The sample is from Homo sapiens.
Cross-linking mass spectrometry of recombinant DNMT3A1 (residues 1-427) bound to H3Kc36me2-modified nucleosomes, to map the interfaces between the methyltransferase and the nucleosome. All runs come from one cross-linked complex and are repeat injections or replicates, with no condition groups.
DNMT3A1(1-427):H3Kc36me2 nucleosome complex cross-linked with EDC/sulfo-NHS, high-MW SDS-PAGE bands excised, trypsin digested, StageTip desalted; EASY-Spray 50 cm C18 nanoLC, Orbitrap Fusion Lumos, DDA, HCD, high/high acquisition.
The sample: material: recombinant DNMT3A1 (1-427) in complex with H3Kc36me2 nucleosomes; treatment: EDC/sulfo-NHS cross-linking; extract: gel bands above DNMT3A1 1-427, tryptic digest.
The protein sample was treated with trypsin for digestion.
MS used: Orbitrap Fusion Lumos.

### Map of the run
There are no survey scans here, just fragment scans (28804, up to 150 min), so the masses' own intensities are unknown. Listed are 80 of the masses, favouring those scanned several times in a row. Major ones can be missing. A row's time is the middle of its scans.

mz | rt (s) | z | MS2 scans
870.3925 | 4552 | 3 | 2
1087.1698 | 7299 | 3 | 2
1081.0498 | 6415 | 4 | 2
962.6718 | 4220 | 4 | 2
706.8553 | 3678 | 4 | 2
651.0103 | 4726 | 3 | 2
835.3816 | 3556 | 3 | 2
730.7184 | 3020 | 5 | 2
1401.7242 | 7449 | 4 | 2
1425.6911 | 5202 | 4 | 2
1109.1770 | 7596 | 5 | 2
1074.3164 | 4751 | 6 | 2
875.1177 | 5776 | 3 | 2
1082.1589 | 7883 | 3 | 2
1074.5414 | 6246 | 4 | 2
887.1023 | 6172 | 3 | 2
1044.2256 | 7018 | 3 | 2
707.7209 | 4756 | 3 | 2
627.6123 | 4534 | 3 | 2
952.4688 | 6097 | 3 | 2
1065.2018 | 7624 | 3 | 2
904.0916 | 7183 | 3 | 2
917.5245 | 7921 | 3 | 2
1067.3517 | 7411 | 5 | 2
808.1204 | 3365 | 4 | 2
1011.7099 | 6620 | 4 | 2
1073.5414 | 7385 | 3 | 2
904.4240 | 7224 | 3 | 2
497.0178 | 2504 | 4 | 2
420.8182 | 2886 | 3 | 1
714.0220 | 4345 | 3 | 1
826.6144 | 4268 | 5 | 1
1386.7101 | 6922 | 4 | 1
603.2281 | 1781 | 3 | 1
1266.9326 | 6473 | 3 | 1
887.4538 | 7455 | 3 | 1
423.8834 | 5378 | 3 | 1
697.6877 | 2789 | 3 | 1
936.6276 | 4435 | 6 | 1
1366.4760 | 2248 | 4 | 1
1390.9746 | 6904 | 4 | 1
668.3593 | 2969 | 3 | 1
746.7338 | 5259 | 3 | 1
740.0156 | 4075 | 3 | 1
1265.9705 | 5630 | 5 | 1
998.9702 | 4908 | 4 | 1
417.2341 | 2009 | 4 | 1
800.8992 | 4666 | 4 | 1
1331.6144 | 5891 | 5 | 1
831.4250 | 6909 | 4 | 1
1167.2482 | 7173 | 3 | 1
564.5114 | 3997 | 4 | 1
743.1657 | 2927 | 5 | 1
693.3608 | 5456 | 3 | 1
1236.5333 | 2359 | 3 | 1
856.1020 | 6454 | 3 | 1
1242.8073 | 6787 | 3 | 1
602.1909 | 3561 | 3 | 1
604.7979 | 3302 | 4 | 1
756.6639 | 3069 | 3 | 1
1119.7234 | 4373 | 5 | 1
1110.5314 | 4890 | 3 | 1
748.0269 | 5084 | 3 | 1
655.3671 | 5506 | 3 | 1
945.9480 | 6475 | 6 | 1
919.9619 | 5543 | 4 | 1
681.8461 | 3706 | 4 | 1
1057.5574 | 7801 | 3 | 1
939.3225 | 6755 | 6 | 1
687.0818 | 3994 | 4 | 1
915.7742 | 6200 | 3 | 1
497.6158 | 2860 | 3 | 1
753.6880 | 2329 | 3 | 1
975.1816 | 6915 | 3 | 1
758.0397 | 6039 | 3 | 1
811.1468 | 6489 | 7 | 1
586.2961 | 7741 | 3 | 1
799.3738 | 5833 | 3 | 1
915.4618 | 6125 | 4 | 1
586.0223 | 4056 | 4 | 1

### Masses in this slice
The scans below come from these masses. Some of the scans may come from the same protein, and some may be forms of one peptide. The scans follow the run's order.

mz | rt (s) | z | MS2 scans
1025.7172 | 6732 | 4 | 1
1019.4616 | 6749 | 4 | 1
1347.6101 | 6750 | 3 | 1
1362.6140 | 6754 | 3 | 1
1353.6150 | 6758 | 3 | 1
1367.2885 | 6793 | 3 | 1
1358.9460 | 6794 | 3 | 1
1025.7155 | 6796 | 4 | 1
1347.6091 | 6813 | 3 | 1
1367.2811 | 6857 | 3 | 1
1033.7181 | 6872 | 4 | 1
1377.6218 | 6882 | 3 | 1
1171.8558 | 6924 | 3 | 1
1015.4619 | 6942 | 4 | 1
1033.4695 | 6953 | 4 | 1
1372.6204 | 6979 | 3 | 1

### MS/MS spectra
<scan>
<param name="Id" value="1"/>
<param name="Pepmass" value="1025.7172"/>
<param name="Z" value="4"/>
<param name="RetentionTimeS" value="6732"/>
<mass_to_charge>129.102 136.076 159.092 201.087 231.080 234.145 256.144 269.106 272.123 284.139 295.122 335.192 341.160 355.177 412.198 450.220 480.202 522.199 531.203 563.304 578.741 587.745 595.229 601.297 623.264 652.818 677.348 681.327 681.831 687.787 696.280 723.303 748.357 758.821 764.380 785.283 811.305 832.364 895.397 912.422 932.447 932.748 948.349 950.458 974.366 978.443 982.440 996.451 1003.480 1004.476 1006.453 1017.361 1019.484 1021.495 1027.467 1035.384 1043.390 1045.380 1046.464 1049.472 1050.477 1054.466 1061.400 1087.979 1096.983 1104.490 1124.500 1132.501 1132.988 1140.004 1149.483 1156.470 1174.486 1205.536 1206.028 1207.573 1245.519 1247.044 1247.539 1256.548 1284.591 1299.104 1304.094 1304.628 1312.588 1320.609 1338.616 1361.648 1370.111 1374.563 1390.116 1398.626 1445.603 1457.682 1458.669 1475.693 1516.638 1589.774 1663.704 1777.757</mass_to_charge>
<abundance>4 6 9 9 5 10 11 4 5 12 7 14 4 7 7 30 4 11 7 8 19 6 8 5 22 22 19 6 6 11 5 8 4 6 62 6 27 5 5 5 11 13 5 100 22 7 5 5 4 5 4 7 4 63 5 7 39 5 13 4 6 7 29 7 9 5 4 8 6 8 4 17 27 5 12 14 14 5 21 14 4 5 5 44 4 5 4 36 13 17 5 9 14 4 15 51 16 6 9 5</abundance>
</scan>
Possible sequences: no peptide assigned

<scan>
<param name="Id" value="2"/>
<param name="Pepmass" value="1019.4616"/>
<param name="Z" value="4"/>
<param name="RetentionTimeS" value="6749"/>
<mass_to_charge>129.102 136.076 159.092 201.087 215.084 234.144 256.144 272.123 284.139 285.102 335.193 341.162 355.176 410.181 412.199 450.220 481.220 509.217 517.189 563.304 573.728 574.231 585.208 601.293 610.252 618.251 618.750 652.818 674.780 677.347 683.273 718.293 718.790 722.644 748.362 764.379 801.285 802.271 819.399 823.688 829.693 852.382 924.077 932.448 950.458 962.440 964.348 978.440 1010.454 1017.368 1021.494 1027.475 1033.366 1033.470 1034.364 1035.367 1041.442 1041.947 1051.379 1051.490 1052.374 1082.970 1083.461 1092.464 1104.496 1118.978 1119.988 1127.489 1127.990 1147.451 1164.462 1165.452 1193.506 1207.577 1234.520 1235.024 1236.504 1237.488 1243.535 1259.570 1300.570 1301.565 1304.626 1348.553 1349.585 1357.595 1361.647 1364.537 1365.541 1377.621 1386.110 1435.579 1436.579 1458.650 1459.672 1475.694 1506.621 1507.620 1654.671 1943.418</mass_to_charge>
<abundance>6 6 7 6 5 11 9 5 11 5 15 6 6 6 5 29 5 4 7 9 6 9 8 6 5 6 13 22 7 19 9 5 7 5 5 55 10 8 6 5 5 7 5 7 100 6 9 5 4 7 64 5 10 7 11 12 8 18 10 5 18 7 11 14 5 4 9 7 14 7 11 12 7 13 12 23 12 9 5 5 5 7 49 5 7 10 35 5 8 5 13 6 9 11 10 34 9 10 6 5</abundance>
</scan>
Possible sequences:
1) HM[Oxidation]NADTDYSIAEAAFN[Deamidated]KGETAMTINGPWAWSNIDTSK (45%)
From: Maltose/maltodextrin-binding periplasmic protein (malE, P0AEX9, Escherichia coli), if the peptide is right
Interpreted peaks:
950.458 y8
1021.494 y9
764.379 y7
1304.626 y11
1361.647 y12
1475.694 y13
450.220 y4
1235.024 b23-H2O++
652.818 y11++
677.347 y6
1041.947 b19++
335.193 y3
1127.990 b21++
1092.464 b20++
1207.577 y10
1386.110 b26++
1035.367 b9-H2O 2nd isotope
284.139 int PW
234.144 y2
1083.461 b20-H2O++
1034.364 b9-H2O isotope
1164.462 b10
1357.595 b25++
1507.620 b14 isotope
1033.366 b9-H2O
801.285 b7
1051.379 b9
1436.579 b13 isotope
1506.621 b14
256.144 int PW-CO
563.304 y5
964.348 b8
585.208 b5
1365.541 b12 isotope
718.790 b13++ isotope
932.448 y8-H2O
1193.506 b22++
517.189 b9-H2O++
618.251 b11++
341.162 int GPW
201.087 int AE
1435.579 b13
136.076 imm. Y
573.728 b10-H2O++
129.102 y1-H2O
355.176 int PWA
1300.570 b24++
1104.496 b30+++
718.293 b13++
1364.537 b12
412.199 int GPWA
829.693 b23+++
272.123 int AEA
285.102 b2
1118.978 b21-H2O++

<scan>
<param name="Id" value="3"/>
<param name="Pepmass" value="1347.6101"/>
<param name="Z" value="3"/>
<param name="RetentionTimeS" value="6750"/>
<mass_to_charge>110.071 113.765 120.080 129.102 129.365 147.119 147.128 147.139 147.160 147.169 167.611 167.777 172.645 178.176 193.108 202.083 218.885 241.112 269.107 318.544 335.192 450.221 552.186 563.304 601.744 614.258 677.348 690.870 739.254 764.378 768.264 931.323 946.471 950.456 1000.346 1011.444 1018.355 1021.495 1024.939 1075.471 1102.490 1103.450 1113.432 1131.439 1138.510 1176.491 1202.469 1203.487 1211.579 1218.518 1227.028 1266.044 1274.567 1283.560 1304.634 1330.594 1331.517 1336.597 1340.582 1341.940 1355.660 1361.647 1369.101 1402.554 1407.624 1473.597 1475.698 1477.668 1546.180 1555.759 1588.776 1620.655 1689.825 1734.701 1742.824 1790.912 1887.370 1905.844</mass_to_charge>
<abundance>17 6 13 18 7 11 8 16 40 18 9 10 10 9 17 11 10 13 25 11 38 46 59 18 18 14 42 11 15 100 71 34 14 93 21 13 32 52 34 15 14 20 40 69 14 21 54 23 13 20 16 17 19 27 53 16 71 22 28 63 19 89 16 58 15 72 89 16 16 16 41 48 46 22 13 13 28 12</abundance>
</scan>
Possible sequences:
1) HMN[Ammonia-loss]ADTDYSIAEAAFNKGETAMTINGPWAWSNIDTSK (70%)
From: Maltose/maltodextrin-binding periplasmic protein (malE, P0AEX9, Escherichia coli), if the peptide is right
Interpreted peaks:
764.378 y7
950.456 y8
1361.647 y12
1475.698 y13
1473.597 b14
1331.517 b12
768.264 b7
1131.439 b10
1341.940 precursor-NH3+++
552.186 b5
1402.554 b13
1202.469 b11
1304.634 y11
1021.495 y9
1620.655 b15
450.221 y4
1689.825 y15
677.348 y6
1588.776 y14
1113.432 b10-H2O
335.192 y3
931.323 b8
1024.939 b19++
1018.355 b9
1340.582 b25++
1283.560 b24++
269.107 b2
1734.701 b16
1176.491 b22++
1000.346 b9-H2O
1218.518 b23-NH3++
1103.450 a10
1355.660 y25++
1274.567 b24-H2O++
563.304 y5
601.744 b11++
129.102 y1-H2O
110.071 imm. H
1369.101 b26++
1227.028 b23++
1555.759 y29++
1546.180 b29++
1075.471 b20++
241.112 a2
120.080 imm. F
202.083 int SN

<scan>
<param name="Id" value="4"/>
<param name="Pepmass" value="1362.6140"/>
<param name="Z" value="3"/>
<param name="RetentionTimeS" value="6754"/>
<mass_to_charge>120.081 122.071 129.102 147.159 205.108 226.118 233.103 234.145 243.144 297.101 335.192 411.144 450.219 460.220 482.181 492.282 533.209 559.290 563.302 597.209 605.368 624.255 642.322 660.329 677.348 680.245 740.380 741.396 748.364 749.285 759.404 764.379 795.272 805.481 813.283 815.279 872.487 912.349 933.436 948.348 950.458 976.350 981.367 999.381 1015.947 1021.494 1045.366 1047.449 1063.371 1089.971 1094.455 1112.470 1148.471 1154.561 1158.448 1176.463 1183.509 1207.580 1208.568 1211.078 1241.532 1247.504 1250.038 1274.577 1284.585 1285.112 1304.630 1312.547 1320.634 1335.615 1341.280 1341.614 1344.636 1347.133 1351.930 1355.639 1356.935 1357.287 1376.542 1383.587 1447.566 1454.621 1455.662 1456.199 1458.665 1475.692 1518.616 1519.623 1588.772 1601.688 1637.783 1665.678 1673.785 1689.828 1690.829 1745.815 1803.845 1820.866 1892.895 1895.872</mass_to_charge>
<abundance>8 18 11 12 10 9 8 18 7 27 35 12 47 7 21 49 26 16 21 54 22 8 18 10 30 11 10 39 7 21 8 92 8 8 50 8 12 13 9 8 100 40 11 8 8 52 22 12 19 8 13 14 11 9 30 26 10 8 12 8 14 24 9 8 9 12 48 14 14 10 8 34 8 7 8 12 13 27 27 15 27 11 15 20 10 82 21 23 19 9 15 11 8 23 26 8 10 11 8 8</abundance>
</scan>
Possible sequences:
1) [Formyl]-HMNADTDYSIAEAAFNKGETAMTINGPWAWSNIDTSK (45%)
From: Maltose/maltodextrin-binding periplasmic protein (malE, P0AEX9, Escherichia coli), if the peptide is right
Interpreted peaks:
950.458 y8
764.379 y7
1475.692 y13
597.209 b5
1021.494 y9
813.283 b7
1304.630 y11
450.219 y4
976.350 b8
335.192 y3
677.348 y6
1158.448 b10-H2O
1376.542 b12
297.101 b2
1447.566 b13
1176.463 b10
1690.829 y15 isotope
1247.504 b11
1519.623 b14 isotope
1689.828 y15
1045.366 b9-H2O
482.181 b4
1518.616 b14
563.302 y5
1588.772 y14
1063.371 b9
234.145 y2
1356.935 precursor-NH3+++
411.144 b3
1047.449 b19++
1355.639 y25++
1148.471 a10
1820.866 y16
1665.678 b15
129.102 y1-H2O
680.245 b6-H2O
1458.665 y13-NH3
1803.845 y16-NH3
933.436 y8-NH3
948.348 a8
795.272 b7-H2O
1207.580 y10
1211.078 y22++
120.081 imm. F
624.255 b11++
460.220 int MTIN
1347.133 y25-NH3++
243.144 int NK

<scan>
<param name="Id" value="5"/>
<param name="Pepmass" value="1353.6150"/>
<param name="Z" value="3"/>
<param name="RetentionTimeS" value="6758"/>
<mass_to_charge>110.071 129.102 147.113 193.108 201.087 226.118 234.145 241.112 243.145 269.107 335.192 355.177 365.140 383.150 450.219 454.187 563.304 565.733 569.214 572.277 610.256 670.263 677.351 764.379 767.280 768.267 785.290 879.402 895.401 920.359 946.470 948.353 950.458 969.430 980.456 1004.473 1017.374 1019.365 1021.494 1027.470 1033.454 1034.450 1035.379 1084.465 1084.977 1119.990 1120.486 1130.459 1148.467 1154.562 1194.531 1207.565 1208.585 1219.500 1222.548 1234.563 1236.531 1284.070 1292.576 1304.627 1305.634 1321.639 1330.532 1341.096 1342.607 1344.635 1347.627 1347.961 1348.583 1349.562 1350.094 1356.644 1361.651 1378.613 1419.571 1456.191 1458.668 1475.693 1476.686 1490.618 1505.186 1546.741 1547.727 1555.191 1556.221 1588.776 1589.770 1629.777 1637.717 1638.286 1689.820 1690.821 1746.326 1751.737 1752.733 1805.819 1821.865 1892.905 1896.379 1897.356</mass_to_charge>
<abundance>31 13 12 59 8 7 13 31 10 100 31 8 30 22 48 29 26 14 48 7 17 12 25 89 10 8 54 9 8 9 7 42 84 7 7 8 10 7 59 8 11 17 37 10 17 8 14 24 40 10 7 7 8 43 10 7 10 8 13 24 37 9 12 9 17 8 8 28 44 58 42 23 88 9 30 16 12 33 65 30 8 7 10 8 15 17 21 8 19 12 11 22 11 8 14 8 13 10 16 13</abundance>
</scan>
Possible sequences:
1) HMNADTDYSIAEAAFN[Deamidated]KGETAMTINGPWAWSNIDTSK (80%)
2) HMNADTDYSIAEAAFNKGETAMTIN[Deamidated]GPWAWSNIDTSK (5%)
Same sequence; the site is what is uncertain.
From: Maltose/maltodextrin-binding periplasmic protein (malE, P0AEX9, Escherichia coli)
Interpreted peaks under the best match:
269.107 b2
764.379 y7
1361.651 y12
950.458 y8
1021.494 y9
785.290 b7
450.219 y4
569.214 b5
1219.500 b11
948.353 b8
1148.467 b10
1035.379 b9
1305.634 y11 isotope
1475.693 y13
335.192 y3
110.071 imm. H
241.112 a2
1490.618 b14
365.140 b3-H2O
454.187 b4
563.304 y5
677.351 y6
1304.627 y11
1130.459 b10-H2O
1690.821 y15 isotope
383.150 b3
1589.770 y14 isotope
1588.776 y14
610.256 b11++
1456.191 y27++
565.733 b10-H2O++
1752.733 b16
1120.486 b21++ isotope
234.145 y2
1292.576 b24++
129.102 y1-H2O
147.113 y1
670.263 b6
1458.668 y13-NH3
1330.532 b12-H2O
1689.820 y15
1547.727 y29-NH3++
1017.374 b9-H2O
767.280 b7-H2O
1084.465 b20++
920.359 a8
768.267 b7-NH3
1555.191 b29++
1344.635 y12-NH3
201.087 int AE
355.177 int PWA
1004.473 y9-NH3
1119.990 b21++
969.430 b18++
1207.565 y10

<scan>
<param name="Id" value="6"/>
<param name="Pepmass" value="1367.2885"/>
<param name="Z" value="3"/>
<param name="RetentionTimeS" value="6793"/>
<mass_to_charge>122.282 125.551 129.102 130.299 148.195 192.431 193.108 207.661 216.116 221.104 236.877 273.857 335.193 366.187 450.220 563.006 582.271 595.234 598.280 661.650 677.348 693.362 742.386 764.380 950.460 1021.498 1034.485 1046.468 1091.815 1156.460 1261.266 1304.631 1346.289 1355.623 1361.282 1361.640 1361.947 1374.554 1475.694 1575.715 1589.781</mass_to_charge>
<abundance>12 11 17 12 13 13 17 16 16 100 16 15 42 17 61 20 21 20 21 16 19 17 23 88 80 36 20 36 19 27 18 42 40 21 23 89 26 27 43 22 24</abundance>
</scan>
Possible sequences: no reliable match

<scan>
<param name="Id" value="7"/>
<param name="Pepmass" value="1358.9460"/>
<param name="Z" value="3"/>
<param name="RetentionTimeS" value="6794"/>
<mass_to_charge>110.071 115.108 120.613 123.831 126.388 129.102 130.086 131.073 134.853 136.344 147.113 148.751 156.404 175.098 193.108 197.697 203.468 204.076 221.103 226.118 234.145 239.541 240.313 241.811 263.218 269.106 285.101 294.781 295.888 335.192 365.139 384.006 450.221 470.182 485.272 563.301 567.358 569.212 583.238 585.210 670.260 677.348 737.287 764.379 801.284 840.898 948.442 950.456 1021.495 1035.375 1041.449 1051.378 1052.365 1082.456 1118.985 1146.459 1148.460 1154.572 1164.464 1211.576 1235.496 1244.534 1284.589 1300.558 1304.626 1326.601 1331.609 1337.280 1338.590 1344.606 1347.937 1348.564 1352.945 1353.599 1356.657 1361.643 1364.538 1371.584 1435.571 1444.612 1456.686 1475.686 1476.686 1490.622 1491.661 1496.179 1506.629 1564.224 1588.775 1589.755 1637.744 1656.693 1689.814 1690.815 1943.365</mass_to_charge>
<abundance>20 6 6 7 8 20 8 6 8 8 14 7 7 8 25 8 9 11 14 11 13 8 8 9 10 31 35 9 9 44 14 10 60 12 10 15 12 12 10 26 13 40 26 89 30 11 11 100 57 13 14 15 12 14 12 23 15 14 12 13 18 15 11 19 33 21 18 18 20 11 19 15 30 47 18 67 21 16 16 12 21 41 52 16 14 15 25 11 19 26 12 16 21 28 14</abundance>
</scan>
Possible sequences:
1) HM[Oxidation]NADTDYSIAEAAFNKGETAMTIN[Deamidated]GPWAWSNIDTSK (60%)
2) HM[Oxidation]NADTDYSIAEAAFNKGETAMTINGPWAWSNIDTSK isolated at M+1 (15%)
The extra dalton could be deamidation or an isotope peak.
From: Maltose/maltodextrin-binding periplasmic protein (malE, P0AEX9, Escherichia coli), if the peptide is right
Interpreted peaks under the best match:
950.456 y8
764.379 y7
1361.643 y12
450.221 y4
1021.495 y9
1476.686 y13
335.192 y3
677.348 y6
285.101 b2
1304.626 y11
801.284 b7
1352.945 precursor-H2O+++
1690.815 y15
585.210 b5
737.287 b7-CH4SO
1589.755 y14
1506.629 b14
1146.459 b10-H2O
1364.538 b12
110.071 imm. H
129.102 y1-H2O
1235.496 b11
1435.571 b13
1371.584 b13-CH4SO
1051.378 b9
563.301 y5
221.103 b2-CH4SO
1041.449 b19++
147.113 y1
1211.576 y22++
234.145 y2
1164.464 b10
470.182 b4
1118.985 b21-NH3++
1344.606 y12-NH3
130.086 y1-NH3

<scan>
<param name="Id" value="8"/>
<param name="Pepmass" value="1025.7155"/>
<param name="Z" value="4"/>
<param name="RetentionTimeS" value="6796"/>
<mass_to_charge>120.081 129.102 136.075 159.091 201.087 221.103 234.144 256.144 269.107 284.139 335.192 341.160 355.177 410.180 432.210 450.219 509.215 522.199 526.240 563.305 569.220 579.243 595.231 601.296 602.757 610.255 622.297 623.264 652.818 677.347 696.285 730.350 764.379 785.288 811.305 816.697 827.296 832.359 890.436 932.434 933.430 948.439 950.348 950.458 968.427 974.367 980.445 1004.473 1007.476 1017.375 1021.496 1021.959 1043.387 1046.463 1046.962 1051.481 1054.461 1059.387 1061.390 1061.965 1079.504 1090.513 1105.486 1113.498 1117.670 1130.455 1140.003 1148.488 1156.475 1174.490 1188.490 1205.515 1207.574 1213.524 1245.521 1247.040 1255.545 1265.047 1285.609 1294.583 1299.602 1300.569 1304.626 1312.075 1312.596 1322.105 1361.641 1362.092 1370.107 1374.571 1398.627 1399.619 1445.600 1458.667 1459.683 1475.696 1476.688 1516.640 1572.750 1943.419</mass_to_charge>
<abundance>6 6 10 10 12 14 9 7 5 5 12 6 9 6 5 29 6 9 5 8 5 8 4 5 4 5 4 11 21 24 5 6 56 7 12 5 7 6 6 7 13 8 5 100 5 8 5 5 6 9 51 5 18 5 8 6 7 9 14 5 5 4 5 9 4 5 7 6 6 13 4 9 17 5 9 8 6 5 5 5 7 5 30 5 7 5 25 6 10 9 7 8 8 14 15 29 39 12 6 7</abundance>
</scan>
Possible sequences: unassigned

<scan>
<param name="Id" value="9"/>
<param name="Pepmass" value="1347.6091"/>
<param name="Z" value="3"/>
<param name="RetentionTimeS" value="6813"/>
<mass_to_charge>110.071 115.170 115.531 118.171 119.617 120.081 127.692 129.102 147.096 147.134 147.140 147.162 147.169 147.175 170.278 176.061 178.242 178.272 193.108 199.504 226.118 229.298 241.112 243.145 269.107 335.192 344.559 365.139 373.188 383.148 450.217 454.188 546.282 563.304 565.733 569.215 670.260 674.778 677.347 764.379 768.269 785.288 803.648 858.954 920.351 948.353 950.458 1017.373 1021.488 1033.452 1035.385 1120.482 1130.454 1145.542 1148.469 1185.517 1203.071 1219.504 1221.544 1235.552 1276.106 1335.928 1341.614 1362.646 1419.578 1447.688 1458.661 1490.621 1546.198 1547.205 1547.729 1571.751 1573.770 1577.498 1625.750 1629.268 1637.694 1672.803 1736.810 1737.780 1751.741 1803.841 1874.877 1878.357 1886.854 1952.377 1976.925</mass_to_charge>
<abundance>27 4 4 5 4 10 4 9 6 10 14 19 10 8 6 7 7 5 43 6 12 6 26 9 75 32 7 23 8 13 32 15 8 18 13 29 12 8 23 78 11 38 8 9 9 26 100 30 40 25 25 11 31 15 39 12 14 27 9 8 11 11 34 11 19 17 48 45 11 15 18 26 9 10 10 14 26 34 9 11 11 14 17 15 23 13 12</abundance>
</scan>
Possible sequences:
1) HMNADTDYSIAEAAFNKGETAMTIN[Ammonia-loss]GPWAWSNIDTSK (70%)
From: Maltose/maltodextrin-binding periplasmic protein (malE, P0AEX9, Escherichia coli), if the peptide is right
Interpreted peaks:
950.458 y8
764.379 y7
269.107 b2
1458.661 y13
1490.621 b14
1021.488 y9
1148.469 b10
785.288 b7
1672.803 y15
1341.614 precursor-H2O+++
450.217 y4
335.192 y3
1130.454 b10-H2O
1017.373 b9-H2O
569.215 b5
110.071 imm. H
1219.504 b11
1637.694 b15
948.353 b8
1571.751 y14
241.112 a2
1033.452 b19++
1035.385 b9
365.139 b3-H2O
677.347 y6
1886.854 y35++
1419.578 b13
563.304 y5
1874.877 y17
454.188 b4
1878.357 y35-NH3++
1145.542 y21++
1803.841 y16
565.733 b10-H2O++
1952.377 y36++
383.148 b3
670.260 b6
1751.741 b16
1276.106 y23++
1546.198 b29++
768.269 b7-NH3
120.081 imm. F
243.145 int NK
1736.810 y32++
920.351 a8
129.102 y1-H2O
674.778 b12++
546.282 y5-NH3

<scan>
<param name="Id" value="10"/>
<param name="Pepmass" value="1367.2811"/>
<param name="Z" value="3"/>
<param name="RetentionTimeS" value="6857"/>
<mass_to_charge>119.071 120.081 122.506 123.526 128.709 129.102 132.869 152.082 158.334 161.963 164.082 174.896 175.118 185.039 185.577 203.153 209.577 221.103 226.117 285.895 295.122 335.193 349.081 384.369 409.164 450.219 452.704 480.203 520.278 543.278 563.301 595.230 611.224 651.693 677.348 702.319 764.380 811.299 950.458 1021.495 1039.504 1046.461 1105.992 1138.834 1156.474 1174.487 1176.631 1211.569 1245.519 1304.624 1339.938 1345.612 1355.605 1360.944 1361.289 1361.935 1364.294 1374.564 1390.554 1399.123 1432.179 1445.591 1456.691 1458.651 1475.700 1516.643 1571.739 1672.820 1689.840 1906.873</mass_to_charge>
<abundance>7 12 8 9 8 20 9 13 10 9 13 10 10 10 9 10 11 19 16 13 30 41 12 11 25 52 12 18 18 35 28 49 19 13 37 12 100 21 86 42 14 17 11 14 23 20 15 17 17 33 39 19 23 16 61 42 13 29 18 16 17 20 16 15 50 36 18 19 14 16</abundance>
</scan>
Possible sequences:
1) [Delta:H(2)C(2)]-HMNADTDYSIAEAAFNKGETAM[Oxidation]TINGPWAWSNIDTSK (50%)
From: Maltose/maltodextrin-binding periplasmic protein (malE, P0AEX9, Escherichia coli), if the peptide is right
Interpreted peaks:
764.380 y7
950.458 y8
1361.289 precursor-H2O+++
450.219 y4
1475.700 y13
595.230 b5
1021.495 y9
335.193 y3
677.348 y6
1516.643 b14
1304.624 y11
295.122 b2
1374.564 b12
563.301 y5
409.164 b3
1156.474 b10-H2O
811.299 b7
129.102 y1-H2O
1174.487 b10
1445.591 b13
480.203 b4
1571.739 y14-NH3
1046.461 b19++
1245.519 b11
1458.651 y13-NH3
1689.840 y15
164.082 b1
120.081 imm. F

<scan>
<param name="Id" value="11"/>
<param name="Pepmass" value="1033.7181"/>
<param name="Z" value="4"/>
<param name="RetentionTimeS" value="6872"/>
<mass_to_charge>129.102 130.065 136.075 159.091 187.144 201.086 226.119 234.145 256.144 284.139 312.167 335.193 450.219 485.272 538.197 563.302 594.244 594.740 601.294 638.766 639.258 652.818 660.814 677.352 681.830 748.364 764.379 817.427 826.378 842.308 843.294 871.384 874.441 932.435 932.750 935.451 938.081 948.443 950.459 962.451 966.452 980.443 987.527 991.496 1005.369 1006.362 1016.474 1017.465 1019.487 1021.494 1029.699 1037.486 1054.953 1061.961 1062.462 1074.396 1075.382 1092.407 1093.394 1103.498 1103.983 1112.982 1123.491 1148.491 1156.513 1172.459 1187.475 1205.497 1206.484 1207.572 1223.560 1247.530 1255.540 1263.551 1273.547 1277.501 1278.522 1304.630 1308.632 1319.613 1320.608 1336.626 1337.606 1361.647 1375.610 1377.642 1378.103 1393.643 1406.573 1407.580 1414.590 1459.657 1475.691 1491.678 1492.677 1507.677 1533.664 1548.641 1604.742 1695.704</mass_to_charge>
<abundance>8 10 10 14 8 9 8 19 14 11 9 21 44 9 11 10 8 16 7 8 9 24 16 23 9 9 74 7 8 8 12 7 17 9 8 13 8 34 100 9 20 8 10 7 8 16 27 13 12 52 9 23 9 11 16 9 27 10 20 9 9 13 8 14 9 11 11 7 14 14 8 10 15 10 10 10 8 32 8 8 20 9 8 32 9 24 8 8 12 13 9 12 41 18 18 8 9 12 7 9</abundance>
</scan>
Possible sequences: unidentified

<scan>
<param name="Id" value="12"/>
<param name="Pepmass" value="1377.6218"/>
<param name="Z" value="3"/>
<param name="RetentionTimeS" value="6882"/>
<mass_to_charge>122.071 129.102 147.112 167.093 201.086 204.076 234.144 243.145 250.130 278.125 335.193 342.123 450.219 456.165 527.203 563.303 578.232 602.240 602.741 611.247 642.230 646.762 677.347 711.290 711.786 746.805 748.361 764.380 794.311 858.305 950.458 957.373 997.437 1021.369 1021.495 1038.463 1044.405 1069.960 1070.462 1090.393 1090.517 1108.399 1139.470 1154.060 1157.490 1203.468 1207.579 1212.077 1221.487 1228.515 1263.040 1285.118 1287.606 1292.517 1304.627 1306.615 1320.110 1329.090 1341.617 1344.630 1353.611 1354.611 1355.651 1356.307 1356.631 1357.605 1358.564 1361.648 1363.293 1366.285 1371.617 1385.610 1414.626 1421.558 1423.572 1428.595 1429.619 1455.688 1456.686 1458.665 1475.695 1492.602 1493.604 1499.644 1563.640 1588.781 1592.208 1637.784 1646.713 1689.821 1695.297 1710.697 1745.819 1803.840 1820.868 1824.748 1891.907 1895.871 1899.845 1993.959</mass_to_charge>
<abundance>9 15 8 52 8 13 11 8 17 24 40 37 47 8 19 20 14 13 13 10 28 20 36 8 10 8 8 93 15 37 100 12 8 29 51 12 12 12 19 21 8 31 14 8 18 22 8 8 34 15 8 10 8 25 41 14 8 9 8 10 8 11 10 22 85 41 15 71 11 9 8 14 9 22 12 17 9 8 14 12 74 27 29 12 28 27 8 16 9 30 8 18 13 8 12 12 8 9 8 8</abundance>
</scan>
Possible sequences:
1) H[Carbamidomethyl]M[Oxidation]NADTDYSIAEAAFNKGETAMTINGPWAWSNIDTSK (90%)
From: Maltose/maltodextrin-binding periplasmic protein (malE, P0AEX9, Escherichia coli)
Interpreted peaks:
950.458 y8
764.380 y7
1475.695 y13
1361.648 y12
167.093 a1
1021.495 y9
450.219 y4
1304.627 y11
335.193 y3
342.123 b2
858.305 b7
677.347 y6
1221.487 b10
1108.399 b9
1689.821 y15
1493.604 b13 isotope
1021.369 b8
642.230 b5
1563.640 b14
1492.602 b13
1588.781 y14
1292.517 b11
278.125 b2-CH4SO
1421.558 b12
1203.468 b10-H2O
1090.393 b9-H2O
563.303 y5
646.762 b11++
1070.462 b19++ isotope
527.203 b4
1710.697 b15
1157.490 b10-CH4SO
1428.595 b13-CH4SO
129.102 y1-H2O
794.311 b7-CH4SO
578.232 b5-CH4SO
1385.610 b25++
602.741 b10-H2O++ isotope
602.240 b10-H2O++
1044.405 b9-CH4SO
1820.868 y16
1069.960 b19++
957.373 b8-CH4SO
1824.748 b16
1499.644 b14-CH4SO
1458.665 y13-NH3
234.144 y2
611.247 b10++
711.786 b12++ isotope
1344.630 y12-NH3
1355.651 y25++
1646.713 b15-CH4SO
1891.907 y17
243.145 int NK
147.112 y1
1371.617 precursor-H2O+++
201.086 int AE
1154.060 y21++
1207.579 y10
1803.840 y16-NH3
456.165 b3
1287.606 y11-NH3
1455.688 y27++
746.805 b13++
711.290 b12++
1263.040 b23-H2O++

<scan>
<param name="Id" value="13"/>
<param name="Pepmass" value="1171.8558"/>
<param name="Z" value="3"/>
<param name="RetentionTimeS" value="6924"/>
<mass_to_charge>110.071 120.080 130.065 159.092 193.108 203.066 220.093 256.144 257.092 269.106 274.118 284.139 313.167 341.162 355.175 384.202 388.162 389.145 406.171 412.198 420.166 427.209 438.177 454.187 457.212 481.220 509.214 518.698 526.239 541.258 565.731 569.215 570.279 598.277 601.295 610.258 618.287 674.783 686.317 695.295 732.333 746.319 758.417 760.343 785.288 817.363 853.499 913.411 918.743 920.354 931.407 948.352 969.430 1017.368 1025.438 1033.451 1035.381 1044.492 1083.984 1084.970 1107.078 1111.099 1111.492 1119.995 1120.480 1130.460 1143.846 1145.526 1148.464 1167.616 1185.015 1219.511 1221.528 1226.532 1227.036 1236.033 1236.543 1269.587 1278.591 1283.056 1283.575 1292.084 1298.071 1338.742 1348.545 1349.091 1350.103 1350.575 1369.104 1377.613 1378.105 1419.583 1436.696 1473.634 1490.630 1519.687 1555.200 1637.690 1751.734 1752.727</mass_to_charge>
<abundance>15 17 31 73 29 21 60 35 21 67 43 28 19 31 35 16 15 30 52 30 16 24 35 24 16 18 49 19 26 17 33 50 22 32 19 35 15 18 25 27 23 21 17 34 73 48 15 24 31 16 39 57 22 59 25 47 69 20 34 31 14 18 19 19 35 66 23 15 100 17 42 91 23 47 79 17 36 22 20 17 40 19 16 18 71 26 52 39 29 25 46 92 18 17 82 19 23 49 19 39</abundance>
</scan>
Possible sequences:
1) HMNADTDYSIAEAAFNKGETAMTINGPWAWSN (99%)
From: Maltose/maltodextrin-binding periplasmic protein (malE, P0AEX9, Escherichia coli)
Interpreted peaks:
1148.464 b10
1419.583 b13
1219.511 b11
1490.630 b14
1227.036 b23-NH3++
159.092 imm. W
785.288 b7
1348.545 b12
1035.381 b9
269.106 b2
1130.460 b10-H2O
220.093 y2
1017.368 b9-H2O
948.352 b8
406.171 y3
569.215 b5
1637.690 b15
817.363 y7
1033.451 b19++
1226.532 b23-H2O++
1378.105 b26++ isotope
274.118 int WS
1185.015 b22++
1283.575 b24-NH3++
931.407 y8
610.258 b11++
1120.480 a10
355.175 int PWA
256.144 int PW-CO
1083.984 b20++
760.343 y6
565.731 b10-H2O++
341.162 int GPW
389.145 y3-NH3
412.198 int GPWA
1369.104 b26-NH3++
284.139 int PW
1349.091 b25++
1377.613 b26++
454.187 b4
203.066 y2-NH3
1044.492 y9
1292.084 b24++
1751.734 b16
674.783 b12++
120.080 imm. F
541.258 int PWAW
920.354 a8
1145.526 y10
388.162 y3-H2O
110.071 imm. H

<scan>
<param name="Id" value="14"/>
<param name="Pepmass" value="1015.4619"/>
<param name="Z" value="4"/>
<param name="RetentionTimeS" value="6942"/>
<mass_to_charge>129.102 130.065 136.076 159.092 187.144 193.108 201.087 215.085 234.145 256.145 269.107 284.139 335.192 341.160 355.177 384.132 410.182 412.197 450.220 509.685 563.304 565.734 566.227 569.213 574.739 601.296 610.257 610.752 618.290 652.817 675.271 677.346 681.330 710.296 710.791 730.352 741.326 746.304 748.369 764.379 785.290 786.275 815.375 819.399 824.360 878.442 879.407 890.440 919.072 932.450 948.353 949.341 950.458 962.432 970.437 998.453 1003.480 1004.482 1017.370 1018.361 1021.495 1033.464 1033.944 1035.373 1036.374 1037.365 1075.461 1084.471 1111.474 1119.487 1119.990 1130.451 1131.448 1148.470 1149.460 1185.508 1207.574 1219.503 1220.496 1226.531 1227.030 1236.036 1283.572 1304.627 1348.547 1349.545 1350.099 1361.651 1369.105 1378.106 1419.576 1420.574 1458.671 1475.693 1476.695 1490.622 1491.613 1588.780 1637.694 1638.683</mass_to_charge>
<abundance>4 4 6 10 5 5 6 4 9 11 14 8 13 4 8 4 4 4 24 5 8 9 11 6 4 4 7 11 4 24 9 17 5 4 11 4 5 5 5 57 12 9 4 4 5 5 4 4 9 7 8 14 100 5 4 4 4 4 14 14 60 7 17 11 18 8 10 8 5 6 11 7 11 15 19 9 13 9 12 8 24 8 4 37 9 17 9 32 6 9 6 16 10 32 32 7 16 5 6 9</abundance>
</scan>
Against scan 12, the neutral mass is about 72.03 Da lighter. Recurring here: scan 12's y7, y8, y9, y10, y11, y12, y13 and y14. Shifted by that mass: scan 12's b3 to 384.132, b7 to 786.275, b8 to 949.341, b9 to 1036.374, b10 to 1149.460.
Possible sequences:
1) HMN[Deamidated]ADTDYSIAEAAFNKGETAMTINGPWAWSNIDTSK (70%)
From: Maltose/maltodextrin-binding periplasmic protein (malE, P0AEX9, Escherichia coli), if the peptide is right
Interpreted peaks:
950.458 y8
1021.495 y9
764.379 y7
1304.627 y11
1476.695 y13 isotope
1361.651 y12
1475.693 y13
652.817 y11++
450.220 y4
1227.030 b23-H2O++
1149.460 b10
1036.374 b9
1033.944 b19++
1349.545 b12
677.346 y6
1491.613 b14
1420.574 b13
949.341 b8
269.107 b2
1018.361 b9-H2O
1207.574 y10
335.192 y3
1220.496 b11
566.227 b10-H2O++
710.791 b13++
1119.990 b21++
1131.448 b10-H2O
256.145 int PW-CO
610.752 b11++
159.092 y3-H2O++
1458.671 y13-NH3
1075.461 b20-H2O++
786.275 b7
1638.683 b15
234.145 y2
919.072 b26+++
1378.106 b26++
1185.508 b22++
675.271 b12++
563.304 y5
1236.036 b23++
355.177 int PWA
284.139 int PW
1084.471 b20++
932.450 y8-H2O
1369.105 b26-H2O++
136.076 imm. Y
201.087 int AE
824.360 b23+++
1111.474 b21-NH3++
509.685 b9-H2O++
746.304 b14++
1588.780 y14
681.330 y12++
384.132 b3
1283.572 b24-H2O++
1004.482 y9-NH3
129.102 y1-H2O
412.197 int GPWA
341.160 int GPW
1003.480 y9-H2O

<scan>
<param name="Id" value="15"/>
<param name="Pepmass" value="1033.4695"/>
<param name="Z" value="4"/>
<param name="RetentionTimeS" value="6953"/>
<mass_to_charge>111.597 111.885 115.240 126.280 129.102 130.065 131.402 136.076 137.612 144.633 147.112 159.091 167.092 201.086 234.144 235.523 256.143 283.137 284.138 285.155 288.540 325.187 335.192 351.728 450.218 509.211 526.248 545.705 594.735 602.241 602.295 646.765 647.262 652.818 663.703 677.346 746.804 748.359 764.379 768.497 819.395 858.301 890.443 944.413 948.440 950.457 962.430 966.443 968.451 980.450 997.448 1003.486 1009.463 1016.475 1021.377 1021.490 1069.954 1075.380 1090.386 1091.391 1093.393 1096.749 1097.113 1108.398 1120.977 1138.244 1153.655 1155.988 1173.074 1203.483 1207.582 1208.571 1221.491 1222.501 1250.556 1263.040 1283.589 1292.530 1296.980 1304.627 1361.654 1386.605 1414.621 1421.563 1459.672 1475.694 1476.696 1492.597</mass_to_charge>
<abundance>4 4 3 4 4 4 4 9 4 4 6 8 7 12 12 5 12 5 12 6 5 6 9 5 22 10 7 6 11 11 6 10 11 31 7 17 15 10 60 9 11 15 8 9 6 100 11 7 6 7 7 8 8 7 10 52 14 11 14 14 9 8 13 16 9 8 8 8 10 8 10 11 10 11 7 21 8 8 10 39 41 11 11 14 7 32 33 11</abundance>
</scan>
Possible sequences:
1) H[Carbamidomethyl]M[Oxidation]NADTDYSIAEAAFNKGETAMTINGPWAWSNIDTSK (25%)
2) HM[Oxidation]NADTD[Carbamidomethyl]YSIAEAAFNKGETAMTINGPWAWSNIDTSK (20%)
3) HM[Oxidation]NAD[Carbamidomethyl]TDYSIAEAAFNKGETAMTINGPWAWSNIDTSK (20%)
Same sequence; the site is what is uncertain.
From: Maltose/maltodextrin-binding periplasmic protein (malE, P0AEX9, Escherichia coli), if the peptide is right
Interpreted peaks under the best match:
950.457 y8
764.379 y7
1021.490 y9
1361.654 y12
1304.627 y11
1476.696 y13 isotope
1475.694 y13
652.818 y11++
450.218 y4
1263.040 b23-H2O++
677.346 y6
1108.398 b9
746.804 b13++
858.301 b7
1069.954 b19++
1091.391 b9-H2O isotope
1421.563 b12
1090.386 b9-H2O
256.143 int PW-CO
284.138 int PW
234.144 y2
201.086 int AE
602.241 b10-H2O++
1492.597 b13
647.262 b11++ isotope
1222.501 b10 isotope
1021.377 b8
646.765 b11++
1221.491 b10
1207.582 y10
335.192 y3
136.076 imm. Y
159.091 y3-H2O++
1003.486 y9-H2O
1155.988 b21++
1203.483 b10-H2O
1292.530 b11
167.092 a1
285.155 int ING
545.705 b9-H2O++
147.112 y1
129.102 y1-H2O

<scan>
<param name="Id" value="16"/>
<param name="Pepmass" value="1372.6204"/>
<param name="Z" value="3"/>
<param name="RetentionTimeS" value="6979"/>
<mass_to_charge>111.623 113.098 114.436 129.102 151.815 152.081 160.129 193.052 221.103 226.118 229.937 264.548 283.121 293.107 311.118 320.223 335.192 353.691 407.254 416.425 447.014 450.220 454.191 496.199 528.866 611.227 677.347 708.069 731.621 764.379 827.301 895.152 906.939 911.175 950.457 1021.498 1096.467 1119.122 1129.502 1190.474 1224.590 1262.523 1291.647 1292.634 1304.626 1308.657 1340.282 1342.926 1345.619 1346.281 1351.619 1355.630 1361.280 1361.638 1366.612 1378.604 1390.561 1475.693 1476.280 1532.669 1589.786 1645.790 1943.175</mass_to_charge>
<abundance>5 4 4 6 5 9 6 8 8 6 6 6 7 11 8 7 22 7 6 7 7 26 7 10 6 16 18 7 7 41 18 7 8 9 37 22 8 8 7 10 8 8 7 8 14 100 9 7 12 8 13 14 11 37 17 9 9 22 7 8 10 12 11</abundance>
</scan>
Possible sequences:
1) [Acetyl]-HMNADTDYSIAEAAFNKGETAM[Oxidation]TINGPWAWSNIDTSK (35%)
From: Maltose/maltodextrin-binding periplasmic protein (malE, P0AEX9, Escherichia coli), if the peptide is right
Interpreted peaks:
764.379 y7
1361.638 y12
950.457 y8
450.220 y4
1475.693 y13
335.192 y3
1021.498 y9
677.347 y6
827.301 b7
1366.612 precursor-H2O+++
611.227 b5
1304.626 y11
293.107 b2-H2O
496.199 b4
1190.474 b10
1390.561 b12
152.081 a1
1096.467 b20-NH3++
311.118 b2
283.121 a2
129.102 y1-H2O

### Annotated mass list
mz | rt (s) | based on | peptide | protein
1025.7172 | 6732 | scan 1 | unknown | -
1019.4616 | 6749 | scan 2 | HM[Oxidation]NADTDYSIAEAAFN[Deamidated]KGETAMTINGPWAWSNIDTSK (only a guess) | malE, if the peptide is right
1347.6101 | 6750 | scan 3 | HMN[Ammonia-loss]ADTDYSIAEAAFNKGETAMTINGPWAWSNIDTSK (uncertain) | malE, if the peptide is right
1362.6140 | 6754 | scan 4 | [Formyl]-HMNADTDYSIAEAAFNKGETAMTINGPWAWSNIDTSK (only a guess) | malE, if the peptide is right
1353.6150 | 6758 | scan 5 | HMNADTDYSIAEAAFN[Deamidated]KGETAMTINGPWAWSNIDTSK (site uncertain) | malE
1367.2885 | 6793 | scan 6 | unknown | -
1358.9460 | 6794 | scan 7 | HM[Oxidation]NADTDYSIAEAAFNKGETAMTIN[Deamidated]GPWAWSNIDTSK (uncertain) | malE, if the peptide is right
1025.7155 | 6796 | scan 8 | unknown | -
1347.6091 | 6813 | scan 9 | HMNADTDYSIAEAAFNKGETAMTIN[Ammonia-loss]GPWAWSNIDTSK (uncertain) | malE, if the peptide is right
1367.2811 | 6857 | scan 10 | [Delta:H(2)C(2)]-HMNADTDYSIAEAAFNKGETAM[Oxidation]TINGPWAWSNIDTSK (only a guess) | malE, if the peptide is right
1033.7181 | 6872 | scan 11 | unknown | -
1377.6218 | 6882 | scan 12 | H[Carbamidomethyl]M[Oxidation]NADTDYSIAEAAFNKGETAMTINGPWAWSNIDTSK | malE
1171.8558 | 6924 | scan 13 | HMNADTDYSIAEAAFNKGETAMTINGPWAWSN | malE
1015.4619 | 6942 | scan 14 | HMN[Deamidated]ADTDYSIAEAAFNKGETAMTINGPWAWSNIDTSK (uncertain) | malE, if the peptide is right
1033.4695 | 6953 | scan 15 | H[Carbamidomethyl]M[Oxidation]NADTDYSIAEAAFNKGETAMTINGPWAWSNIDTSK (only a guess) | malE, if the peptide is right
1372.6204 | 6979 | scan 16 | [Acetyl]-HMNADTDYSIAEAAFNKGETAM[Oxidation]TINGPWAWSNIDTSK (only a guess) | malE, if the peptide is right

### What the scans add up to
- Scans 5, 12 and 13: 2 peptides of Maltose/maltodextrin-binding periplasmic protein (malE, P0AEX9, Escherichia coli). These scans cover residues 229-265 of its 396 residues. Scans 2, 3, 4, 7, 9, 10, 14, 15 and 16 may belong here too.